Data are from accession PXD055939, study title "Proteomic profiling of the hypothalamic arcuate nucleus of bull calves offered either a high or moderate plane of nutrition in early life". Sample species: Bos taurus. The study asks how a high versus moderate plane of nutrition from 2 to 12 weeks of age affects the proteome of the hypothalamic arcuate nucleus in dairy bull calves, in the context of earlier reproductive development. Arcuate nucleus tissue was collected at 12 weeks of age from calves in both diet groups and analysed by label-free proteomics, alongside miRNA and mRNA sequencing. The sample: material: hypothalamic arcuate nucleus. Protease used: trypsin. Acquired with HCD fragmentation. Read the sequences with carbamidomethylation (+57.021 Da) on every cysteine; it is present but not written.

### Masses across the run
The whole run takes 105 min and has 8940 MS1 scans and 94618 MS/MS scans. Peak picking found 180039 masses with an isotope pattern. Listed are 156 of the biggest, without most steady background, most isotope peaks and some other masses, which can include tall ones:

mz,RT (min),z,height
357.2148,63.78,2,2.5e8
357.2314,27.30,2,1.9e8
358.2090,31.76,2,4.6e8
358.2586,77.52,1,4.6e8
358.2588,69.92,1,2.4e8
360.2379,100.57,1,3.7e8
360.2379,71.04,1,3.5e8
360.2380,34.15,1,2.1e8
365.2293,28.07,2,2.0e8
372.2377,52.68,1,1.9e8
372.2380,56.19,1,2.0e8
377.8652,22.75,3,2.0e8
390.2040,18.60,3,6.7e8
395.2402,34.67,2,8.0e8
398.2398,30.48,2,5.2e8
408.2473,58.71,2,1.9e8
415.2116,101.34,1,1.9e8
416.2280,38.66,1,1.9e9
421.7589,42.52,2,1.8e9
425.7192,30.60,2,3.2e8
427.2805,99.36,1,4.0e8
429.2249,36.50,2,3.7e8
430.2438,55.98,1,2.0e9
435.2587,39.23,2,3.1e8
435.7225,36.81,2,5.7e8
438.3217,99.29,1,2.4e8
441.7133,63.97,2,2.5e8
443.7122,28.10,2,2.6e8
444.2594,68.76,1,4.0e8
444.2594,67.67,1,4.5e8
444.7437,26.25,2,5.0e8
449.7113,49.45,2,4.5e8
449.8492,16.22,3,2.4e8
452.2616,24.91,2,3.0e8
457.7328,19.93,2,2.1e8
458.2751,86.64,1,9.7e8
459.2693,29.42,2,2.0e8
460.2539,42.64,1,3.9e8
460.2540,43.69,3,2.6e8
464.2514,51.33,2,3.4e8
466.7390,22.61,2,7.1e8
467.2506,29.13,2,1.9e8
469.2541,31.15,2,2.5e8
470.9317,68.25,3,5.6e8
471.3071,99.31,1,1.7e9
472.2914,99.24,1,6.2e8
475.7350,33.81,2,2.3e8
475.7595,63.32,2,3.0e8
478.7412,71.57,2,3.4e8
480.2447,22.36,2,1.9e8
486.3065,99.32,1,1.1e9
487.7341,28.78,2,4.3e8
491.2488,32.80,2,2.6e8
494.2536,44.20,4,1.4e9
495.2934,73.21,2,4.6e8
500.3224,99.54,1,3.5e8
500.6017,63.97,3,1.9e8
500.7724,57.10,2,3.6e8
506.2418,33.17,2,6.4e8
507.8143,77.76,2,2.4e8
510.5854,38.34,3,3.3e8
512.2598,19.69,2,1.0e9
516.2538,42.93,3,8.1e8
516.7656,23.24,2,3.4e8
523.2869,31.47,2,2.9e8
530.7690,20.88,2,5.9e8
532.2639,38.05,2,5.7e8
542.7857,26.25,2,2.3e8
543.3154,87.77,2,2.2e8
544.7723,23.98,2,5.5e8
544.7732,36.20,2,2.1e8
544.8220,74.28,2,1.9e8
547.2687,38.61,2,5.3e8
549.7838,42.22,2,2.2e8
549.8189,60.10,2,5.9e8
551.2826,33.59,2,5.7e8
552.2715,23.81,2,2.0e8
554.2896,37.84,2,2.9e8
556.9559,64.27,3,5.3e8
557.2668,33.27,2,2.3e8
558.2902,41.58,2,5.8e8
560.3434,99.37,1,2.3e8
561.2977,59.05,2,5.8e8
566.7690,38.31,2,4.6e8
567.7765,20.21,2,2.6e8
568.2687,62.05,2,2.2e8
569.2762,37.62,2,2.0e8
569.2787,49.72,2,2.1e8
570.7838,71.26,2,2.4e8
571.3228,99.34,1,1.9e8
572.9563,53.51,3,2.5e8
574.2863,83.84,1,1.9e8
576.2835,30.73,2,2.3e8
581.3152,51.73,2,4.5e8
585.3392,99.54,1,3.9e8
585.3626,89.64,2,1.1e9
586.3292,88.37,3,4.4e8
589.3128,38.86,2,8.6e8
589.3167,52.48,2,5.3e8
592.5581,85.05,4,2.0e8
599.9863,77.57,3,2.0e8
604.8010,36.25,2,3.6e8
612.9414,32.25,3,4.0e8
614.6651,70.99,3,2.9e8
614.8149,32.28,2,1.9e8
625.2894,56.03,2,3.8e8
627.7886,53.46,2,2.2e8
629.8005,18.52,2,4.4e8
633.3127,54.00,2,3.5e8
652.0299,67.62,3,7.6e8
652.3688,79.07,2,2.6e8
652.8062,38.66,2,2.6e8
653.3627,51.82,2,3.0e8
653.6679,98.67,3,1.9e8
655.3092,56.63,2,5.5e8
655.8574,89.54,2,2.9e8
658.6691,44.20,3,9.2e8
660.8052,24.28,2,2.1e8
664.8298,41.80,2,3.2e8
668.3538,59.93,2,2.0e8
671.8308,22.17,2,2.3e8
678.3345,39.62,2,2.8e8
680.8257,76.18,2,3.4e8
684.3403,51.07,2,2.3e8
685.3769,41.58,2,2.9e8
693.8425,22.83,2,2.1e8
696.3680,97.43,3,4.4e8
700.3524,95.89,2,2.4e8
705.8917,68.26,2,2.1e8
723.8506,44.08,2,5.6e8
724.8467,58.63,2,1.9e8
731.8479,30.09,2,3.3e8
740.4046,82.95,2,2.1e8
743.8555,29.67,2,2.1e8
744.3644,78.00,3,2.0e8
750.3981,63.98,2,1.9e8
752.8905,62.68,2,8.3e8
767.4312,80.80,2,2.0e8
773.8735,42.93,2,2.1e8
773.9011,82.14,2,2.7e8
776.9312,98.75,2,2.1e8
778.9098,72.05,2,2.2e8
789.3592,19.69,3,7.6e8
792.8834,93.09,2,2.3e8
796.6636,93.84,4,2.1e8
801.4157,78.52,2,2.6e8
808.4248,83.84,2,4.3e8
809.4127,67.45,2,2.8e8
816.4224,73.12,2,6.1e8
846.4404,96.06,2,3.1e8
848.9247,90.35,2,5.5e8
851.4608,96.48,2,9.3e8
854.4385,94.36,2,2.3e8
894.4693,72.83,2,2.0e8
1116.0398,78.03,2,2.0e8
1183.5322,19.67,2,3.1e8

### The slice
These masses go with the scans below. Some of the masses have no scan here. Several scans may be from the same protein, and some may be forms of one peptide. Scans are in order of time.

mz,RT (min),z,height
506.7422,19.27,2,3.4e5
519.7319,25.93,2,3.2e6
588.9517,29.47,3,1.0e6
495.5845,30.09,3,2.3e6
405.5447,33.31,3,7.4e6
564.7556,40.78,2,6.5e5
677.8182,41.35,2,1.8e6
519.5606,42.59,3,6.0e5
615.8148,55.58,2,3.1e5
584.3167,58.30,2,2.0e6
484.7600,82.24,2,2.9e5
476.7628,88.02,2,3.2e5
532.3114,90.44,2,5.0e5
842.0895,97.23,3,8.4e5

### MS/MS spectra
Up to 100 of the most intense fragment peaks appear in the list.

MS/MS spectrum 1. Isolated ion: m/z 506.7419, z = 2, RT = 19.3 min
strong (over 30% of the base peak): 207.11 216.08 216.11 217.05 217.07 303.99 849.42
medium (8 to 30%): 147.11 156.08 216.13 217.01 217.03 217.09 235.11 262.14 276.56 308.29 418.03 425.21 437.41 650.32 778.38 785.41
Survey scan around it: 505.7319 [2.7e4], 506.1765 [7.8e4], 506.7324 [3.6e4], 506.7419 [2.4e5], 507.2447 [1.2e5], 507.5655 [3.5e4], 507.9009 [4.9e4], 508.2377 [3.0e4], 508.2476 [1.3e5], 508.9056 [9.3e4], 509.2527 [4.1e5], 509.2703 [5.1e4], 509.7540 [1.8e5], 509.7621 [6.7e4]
Labelled peaks: 147.11: y1; 262.14: y2; 650.32: y5; 778.38: y6; 849.42: y7; 425.21: y7++; 235.11: b2; 207.11: a2
Candidate sequences:
1. YAQM(+15.99)QLDK: 99%
Protein: Beclin-1 (BECN1, Q4A1L4)

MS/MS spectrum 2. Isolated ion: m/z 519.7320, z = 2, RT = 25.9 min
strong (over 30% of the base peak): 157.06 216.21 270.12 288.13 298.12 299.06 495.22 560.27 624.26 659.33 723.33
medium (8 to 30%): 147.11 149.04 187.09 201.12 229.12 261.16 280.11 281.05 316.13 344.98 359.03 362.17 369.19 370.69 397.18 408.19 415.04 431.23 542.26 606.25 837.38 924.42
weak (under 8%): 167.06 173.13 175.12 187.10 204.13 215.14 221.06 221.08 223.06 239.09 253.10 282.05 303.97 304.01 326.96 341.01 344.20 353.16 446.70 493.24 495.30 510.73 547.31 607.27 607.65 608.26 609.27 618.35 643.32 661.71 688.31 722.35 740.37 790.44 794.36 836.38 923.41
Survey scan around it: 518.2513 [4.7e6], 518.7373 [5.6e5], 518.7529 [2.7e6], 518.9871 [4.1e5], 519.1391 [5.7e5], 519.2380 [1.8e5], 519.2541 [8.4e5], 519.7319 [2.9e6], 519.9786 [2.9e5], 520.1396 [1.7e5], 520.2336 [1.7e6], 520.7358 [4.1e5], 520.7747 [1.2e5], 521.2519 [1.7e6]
Labelled peaks: 147.11: y1; 204.13: y2; 261.16: y3; 408.19: y4; 495.22: y5; 624.26: y6; 723.33: y7; 362.17: y7++; 316.13: b2; 431.23: y5-CH4SO; 560.27: y6-CH4SO; 606.25: y6-H2O; 659.33: y7-CH4SO; 353.16: y7-H2O++; 446.70: y8-NH3++; 298.12: b2-H2O; 397.18: b3-H2O; 288.13: a2; 510.73: precursor-H2O++
Candidate sequences:
1. EWVESM(+15.99)GGK: 99%
Protein: Heat shock 70kD protein binding protein (ST13, A7E3S8)

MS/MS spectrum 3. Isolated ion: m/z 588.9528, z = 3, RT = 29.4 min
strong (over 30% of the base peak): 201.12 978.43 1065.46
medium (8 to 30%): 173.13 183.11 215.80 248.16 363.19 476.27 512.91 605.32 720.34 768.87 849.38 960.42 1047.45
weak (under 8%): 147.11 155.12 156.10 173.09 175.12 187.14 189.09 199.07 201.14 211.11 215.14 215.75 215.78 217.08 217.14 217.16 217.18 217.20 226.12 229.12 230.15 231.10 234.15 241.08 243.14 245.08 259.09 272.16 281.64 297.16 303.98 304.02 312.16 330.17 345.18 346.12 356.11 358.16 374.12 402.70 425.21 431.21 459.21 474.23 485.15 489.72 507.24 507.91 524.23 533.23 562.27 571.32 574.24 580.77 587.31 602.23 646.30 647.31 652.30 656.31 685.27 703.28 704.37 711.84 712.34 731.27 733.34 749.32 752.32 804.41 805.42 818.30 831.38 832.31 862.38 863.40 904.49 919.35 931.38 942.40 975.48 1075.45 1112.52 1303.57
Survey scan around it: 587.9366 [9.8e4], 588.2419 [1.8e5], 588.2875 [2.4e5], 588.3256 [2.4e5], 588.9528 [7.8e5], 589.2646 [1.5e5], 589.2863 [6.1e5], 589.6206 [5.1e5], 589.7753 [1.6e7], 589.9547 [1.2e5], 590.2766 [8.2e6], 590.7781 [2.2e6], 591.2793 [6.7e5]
Labelled peaks: 147.11: y1; 234.15: y2; 363.19: y3; 646.30: y6; 733.34: y7; 862.38: y8; 1112.52: y10; 656.31: y12++; 720.34: y13++; 768.87: y14++; 512.91: y14+++; 229.12: b2; 345.18: y3-H2O; 173.09: y3-H2O++; 647.31: y12-H2O++; 211.11: b2-H2O; 201.12: a2
Candidate sequences:
1. EVPQAQHLESPGEESK: 99%
Protein: Small ribosomal subunit protein mS23 (MRPS23, A0A3Q1M7M3)
Probable co-eluting peptide: ISEEDELDTK, 2+, precursor 589.77. Ions: 248.16: y2; 330.17: b3; 459.21: b4; 476.27: y4; 574.24: b5; 605.32: y5; 703.28: b6; 849.38: y7; 931.38: b8; 978.43: y8; 1065.46: y9

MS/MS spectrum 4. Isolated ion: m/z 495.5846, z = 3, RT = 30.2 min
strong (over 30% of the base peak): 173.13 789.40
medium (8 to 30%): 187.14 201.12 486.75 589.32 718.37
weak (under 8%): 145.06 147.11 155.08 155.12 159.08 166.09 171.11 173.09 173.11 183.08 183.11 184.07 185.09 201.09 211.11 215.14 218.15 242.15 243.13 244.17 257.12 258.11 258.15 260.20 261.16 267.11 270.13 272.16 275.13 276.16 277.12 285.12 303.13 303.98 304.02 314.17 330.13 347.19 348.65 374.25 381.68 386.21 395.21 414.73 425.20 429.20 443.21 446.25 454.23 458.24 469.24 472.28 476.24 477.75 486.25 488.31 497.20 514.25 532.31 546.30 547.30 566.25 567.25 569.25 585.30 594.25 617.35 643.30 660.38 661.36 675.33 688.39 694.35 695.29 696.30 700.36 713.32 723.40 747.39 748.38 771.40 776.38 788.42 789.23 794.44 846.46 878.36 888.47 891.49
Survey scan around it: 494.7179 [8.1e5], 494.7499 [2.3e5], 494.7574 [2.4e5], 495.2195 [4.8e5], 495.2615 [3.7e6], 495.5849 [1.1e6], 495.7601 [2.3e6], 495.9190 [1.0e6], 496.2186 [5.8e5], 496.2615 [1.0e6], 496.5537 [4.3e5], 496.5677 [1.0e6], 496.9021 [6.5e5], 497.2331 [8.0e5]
Labelled peaks: 147.11: y1; 218.15: y2; 723.40: y6; 794.44: y7; 891.49: y8; 446.25: y8++; 694.35: y12++; 594.25: b5; 381.68: b7++; 201.12: y2-NH3; 272.16: y5-NH3++; 569.25: b10-NH3++; 171.11: a2; 566.25: a5
Candidate sequences:
1. PTEEHPAYTQIAK: 45%
Protein: Secretory carrier-associated membrane protein (SCAMP1, Q3T0D2), if the peptide is right

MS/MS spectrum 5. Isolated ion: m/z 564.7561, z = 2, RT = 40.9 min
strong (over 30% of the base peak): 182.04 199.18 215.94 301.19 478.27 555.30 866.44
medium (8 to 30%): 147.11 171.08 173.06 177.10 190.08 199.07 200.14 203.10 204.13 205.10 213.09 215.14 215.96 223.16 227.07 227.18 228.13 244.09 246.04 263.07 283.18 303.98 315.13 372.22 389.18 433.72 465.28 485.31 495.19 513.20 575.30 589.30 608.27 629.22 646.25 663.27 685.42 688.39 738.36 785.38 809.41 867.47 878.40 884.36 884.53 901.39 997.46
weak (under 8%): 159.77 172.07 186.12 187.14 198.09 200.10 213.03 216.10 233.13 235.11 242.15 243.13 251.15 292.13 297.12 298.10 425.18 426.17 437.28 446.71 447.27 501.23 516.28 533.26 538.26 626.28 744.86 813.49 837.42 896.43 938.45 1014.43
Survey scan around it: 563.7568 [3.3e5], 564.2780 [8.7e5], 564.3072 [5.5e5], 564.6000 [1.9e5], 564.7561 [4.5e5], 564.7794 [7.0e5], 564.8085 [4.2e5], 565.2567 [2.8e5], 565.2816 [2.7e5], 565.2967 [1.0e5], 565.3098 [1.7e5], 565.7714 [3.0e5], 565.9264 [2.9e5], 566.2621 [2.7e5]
Labelled peaks: 147.11: y1; 478.27: y4; 866.44: y7; 433.72: y7++; 263.07: b2; 589.30: y5-NH3; 199.07: b2-CH4SO
Candidate sequences:
1. DM(+15.99)PYQPFSK: 25%
Protein: Eukaryotic translation initiation factor 3 subunit D (EIF3D, Q3T122), if the peptide is right
Probable co-eluting peptide: QDAQSLLAPGK, 2+, precursor 564.31. Ions: 204.13: y2; 244.09: b2; 301.19: y3; 315.13: b3; 372.22: y4; 485.31: y5; 685.42: y7; 813.49: y8

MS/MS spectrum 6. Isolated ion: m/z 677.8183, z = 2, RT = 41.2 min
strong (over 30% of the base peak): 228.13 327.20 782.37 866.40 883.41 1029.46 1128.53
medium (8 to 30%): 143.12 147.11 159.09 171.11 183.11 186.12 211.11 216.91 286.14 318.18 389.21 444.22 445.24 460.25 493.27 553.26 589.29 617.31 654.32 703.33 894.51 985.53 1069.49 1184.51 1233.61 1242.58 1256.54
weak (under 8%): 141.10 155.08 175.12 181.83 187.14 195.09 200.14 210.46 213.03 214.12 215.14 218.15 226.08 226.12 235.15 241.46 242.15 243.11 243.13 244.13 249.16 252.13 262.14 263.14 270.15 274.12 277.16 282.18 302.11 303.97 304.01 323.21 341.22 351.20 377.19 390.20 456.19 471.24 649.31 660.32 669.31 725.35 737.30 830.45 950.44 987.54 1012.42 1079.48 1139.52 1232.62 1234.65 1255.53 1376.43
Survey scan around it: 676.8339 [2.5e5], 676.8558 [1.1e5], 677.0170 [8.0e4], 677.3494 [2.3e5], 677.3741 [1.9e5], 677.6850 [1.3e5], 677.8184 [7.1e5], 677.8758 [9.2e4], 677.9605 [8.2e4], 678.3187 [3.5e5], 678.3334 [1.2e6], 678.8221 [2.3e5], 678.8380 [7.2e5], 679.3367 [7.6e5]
Labelled peaks: 147.11: y1; 262.14: y2; 390.20: y3; 553.26: y4; 654.32: y5; 725.35: y6; 782.37: y7; 883.41: y8; 1069.49: y9; 1184.51: y10; 171.11: b2; 286.14: b3; 244.13: y2-H2O; 866.40: y8-NH3; 143.12: a2; 669.31: precursor-NH3++; 159.09: imm(W)
Candidate sequences:
1. VADWTGATYQDK: 99%
Protein: Eukaryotic translation initiation factor 3 subunit D (EIF3D, Q3T122)
Probable co-eluting peptide: INVYYNEAAGNK, 2+, precursor 678.33. Ions: 228.13: b2; 318.18: y3; 327.20: b3; 389.21: y4; 460.25: y5; 589.29: y6; 703.33: y7; 1029.46: y9; 1128.53: y10; 1242.58: y11

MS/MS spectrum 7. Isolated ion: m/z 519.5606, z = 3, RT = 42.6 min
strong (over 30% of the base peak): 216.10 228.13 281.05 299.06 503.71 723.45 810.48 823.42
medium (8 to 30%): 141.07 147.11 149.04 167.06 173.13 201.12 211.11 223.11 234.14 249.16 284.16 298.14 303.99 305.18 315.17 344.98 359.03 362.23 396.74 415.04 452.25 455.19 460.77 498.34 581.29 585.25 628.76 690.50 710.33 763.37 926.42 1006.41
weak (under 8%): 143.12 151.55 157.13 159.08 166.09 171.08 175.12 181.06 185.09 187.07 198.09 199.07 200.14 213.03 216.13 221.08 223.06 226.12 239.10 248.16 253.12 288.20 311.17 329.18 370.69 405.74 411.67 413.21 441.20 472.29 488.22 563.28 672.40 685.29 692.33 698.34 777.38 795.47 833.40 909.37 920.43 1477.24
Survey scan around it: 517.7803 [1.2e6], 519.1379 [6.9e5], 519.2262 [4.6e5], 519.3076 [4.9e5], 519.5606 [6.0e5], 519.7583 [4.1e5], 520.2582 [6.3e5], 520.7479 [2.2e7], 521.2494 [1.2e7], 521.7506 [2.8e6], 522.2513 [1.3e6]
Labelled peaks: 147.11: y1; 685.29: y5; 411.67: y6++; 909.37: y7; 455.19: y7++; 503.71: y8++; 585.25: y9++; 628.76: y10++; 187.07: b2; 159.08: a2
Candidate sequences:
1. ADLSYPSHCCAFK isolated at M+1: 90%
Protein: Thyrotropin receptor (TSHR, Q27987)

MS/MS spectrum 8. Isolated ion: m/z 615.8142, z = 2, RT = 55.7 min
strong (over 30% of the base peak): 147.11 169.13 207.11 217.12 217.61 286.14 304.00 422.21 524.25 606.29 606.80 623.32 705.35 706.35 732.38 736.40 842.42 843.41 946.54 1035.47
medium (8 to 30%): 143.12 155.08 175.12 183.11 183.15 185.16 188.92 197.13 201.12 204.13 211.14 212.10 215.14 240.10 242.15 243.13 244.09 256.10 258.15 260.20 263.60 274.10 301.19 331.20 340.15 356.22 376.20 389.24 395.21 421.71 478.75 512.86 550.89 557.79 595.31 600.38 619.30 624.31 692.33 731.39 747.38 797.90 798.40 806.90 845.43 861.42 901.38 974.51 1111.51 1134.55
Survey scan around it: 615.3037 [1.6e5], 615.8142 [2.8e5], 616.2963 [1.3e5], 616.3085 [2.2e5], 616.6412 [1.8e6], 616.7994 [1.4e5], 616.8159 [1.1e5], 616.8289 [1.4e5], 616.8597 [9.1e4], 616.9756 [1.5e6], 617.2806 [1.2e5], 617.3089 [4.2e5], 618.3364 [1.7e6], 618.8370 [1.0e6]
Labelled peaks: 147.11: y1; 260.20: y2; 389.24: y3; 619.30: y5; 732.38: y6; 861.42: y7; 974.51: y8; 843.41: y7-H2O; 422.21: y7-H2O++; 478.75: y8-H2O++; 240.10: b2-NH3; 595.31: b5-NH3; 606.80: precursor-H2O++; 356.22: int LEL
Candidate sequences:
1. QQLELDDELK: 99%
Protein: Beclin-1 (BECN1, Q4A1L4)

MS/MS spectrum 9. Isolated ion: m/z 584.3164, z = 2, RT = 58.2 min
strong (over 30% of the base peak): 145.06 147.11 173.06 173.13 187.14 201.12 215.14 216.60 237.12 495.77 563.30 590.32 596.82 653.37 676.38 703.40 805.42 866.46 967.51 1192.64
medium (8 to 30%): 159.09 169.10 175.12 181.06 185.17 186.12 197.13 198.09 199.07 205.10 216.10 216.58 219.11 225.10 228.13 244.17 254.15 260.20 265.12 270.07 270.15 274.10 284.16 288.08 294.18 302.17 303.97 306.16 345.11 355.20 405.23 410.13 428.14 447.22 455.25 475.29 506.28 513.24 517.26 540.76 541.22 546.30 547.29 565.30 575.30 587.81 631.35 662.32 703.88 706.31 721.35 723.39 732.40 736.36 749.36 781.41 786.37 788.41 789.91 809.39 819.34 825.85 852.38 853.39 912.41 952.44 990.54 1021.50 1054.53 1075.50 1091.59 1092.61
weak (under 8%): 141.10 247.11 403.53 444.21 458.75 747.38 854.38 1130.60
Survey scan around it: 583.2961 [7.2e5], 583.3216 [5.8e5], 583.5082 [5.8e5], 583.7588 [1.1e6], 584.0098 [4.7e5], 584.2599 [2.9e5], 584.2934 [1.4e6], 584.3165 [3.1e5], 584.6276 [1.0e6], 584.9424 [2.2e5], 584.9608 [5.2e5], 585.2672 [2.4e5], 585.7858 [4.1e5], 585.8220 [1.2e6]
Labelled peaks: 147.11: y1; 260.20: y2; 475.29: y5; 590.32: y6; 703.40: y7; 866.46: y8; 967.51: y9; 201.12: b2; 302.17: b3; 284.16: b3-H2O; 447.22: b4-H2O; 173.13: a2; 575.30: precursor-H2O++; 198.09: int SGA-H2O; 216.10: int SGA
Candidate sequences:
1. SLTYIDSGALK: 99%
Protein: Thyrotropin receptor (TSHR, Q27987)

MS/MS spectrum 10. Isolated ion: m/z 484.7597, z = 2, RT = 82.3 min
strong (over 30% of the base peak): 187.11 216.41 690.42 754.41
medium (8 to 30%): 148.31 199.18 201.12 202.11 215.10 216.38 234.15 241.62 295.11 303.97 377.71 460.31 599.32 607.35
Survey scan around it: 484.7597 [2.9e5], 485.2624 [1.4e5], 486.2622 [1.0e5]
Labelled peaks: 234.15: y2; 460.31: y4; 607.35: y5; 754.41: y6; 377.71: y6++; 215.10: b2; 187.11: a2; 201.12: int LS
Candidate sequences:
1. DVFM(+15.99)LLSK: 99%
Protein: Thyrotropin receptor (TSHR, Q27987)

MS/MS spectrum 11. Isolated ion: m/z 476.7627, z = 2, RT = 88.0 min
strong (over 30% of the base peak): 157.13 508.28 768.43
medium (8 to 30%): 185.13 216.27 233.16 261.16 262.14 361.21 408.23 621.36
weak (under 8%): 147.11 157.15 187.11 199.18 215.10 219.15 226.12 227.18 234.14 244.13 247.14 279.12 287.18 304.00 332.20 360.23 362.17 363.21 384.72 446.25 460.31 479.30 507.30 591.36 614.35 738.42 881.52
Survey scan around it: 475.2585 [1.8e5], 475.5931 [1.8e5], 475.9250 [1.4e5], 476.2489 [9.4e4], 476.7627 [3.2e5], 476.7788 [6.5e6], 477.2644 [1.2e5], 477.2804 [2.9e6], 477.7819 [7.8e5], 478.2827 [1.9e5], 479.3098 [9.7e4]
Against scan 10, this peptide measures about 15.99 Da lighter. The peaks in common include that scan's b2, y2 and y4. Shifted by that mass: that scan's y5 to 591.36, y6 to 738.42.
Labelled peaks: 147.11: y1; 234.14: y2; 460.31: y4; 591.36: y5; 738.42: y6; 215.10: b2; 362.17: b3; 287.18: y5-H2O++; 187.11: a2
Candidate sequences:
1. DVFMLLSK: 90%
Protein: Thyrotropin receptor (TSHR, Q27987)
Probable co-eluting peptide: AIFLFVDK, 2+, precursor 476.78. Ions: 185.13: b2; 262.14: y2; 332.20: b3; 361.21: y3; 508.28: y4; 621.36: y5; 768.43: y6

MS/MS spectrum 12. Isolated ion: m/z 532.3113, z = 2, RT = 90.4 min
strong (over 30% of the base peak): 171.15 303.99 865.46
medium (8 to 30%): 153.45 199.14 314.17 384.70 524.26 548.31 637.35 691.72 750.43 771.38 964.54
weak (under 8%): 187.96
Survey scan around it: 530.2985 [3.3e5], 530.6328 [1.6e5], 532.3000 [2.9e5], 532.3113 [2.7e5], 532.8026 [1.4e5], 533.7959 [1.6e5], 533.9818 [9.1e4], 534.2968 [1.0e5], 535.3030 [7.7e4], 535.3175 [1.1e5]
Labelled peaks: 548.31: y4; 865.46: y7; 964.54: y8; 199.14: b2; 171.15: a2
Candidate sequences:
1. VVFLGNMKR: 80%
Protein: Coronin (CORO2B, A0A3Q1MRD3), if the peptide is right
Probable co-eluting peptide: VVDLLYWR, 2+, precursor 532.30. Ions: 314.17: b3; 524.26: y3; 637.35: y4; 750.43: y5

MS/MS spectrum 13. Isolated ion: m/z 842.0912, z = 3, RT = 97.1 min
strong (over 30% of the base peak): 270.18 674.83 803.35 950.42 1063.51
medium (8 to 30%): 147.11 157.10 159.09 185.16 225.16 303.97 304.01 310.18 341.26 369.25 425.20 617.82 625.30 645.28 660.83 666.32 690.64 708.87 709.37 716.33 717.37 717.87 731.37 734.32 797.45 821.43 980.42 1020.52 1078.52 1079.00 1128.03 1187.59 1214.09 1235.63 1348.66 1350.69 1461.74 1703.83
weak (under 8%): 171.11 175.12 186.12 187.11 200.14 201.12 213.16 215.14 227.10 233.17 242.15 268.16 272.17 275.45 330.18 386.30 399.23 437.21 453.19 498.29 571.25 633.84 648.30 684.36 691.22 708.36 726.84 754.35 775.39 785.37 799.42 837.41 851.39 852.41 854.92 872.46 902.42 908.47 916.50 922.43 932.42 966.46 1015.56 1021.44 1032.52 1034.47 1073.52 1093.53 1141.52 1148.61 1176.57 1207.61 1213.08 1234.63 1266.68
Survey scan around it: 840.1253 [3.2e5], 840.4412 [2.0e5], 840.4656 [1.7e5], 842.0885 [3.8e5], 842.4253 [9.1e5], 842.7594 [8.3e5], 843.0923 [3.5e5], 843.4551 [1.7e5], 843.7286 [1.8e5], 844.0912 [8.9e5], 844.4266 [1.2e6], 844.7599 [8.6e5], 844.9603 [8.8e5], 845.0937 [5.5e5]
Labelled peaks: 147.11: y1; 310.18: y2; 425.20: y3; 645.28: y5; 716.33: y6; 803.35: y7; 950.42: y8; 1063.51: y9; 1703.83: y15; 852.41: y15++; 1078.52: y18++; 1128.03: y19++; 1213.08: y21++; 157.10: b2; 270.18: b3; 369.25: b4; 498.29: b5; 684.36: b6; 821.43: b7; 1234.63: b11; 617.82: b11++; 1348.66: b12; 674.83: b12++; 1461.74: b13; 731.37: b13++; 932.42: y8-H2O; 666.32: b12-NH3++; 341.26: a4; 171.11: int GL; 185.16: int LV-CO; 213.16: int LV; 437.21: int HPTT; 453.19: int EWH; 159.09: imm(W); 1235.63: b11 M+1
Candidate sequences:
1. VGLVEWHPTTNNILFSAGYDYK: 99%
Protein: Coronin (CORO2B, A0A3Q1MRD3)

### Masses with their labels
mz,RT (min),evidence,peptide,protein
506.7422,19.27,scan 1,YAQM(+15.99)QLDK,BECN1
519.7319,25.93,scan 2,EWVESM(+15.99)GGK,ST13
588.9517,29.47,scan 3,EVPQAQHLESPGEESK,MRPS23
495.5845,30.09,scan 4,PTEEHPAYTQIAK (only a guess),"SCAMP1, if the peptide is right"
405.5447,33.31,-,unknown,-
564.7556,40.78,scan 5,DM(+15.99)PYQPFSK (only a guess),"EIF3D, if the peptide is right"
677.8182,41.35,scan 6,VADWTGATYQDK,EIF3D
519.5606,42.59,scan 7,ADLSYPSHCCAFK isolated at M+1,TSHR
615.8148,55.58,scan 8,QQLELDDELK,BECN1
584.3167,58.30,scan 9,SLTYIDSGALK,TSHR
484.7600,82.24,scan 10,DVFM(+15.99)LLSK,TSHR
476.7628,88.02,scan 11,DVFMLLSK,TSHR
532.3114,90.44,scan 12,VVFLGNMKR (uncertain),"CORO2B, if the peptide is right"
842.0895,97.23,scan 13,VGLVEWHPTTNNILFSAGYDYK,CORO2B

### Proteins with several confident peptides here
- Scans 1 and 8: 2 peptides of Beclin-1 (BECN1, Q4A1L4). These scans cover residues 237-246 and 254-261 of its 448 residues.
- Scans 7, 9, 10 and 11: 3 peptides of Thyrotropin receptor (TSHR, Q27987). These scans cover residues 113-123, 275-287 and 687-694 of its 763 residues.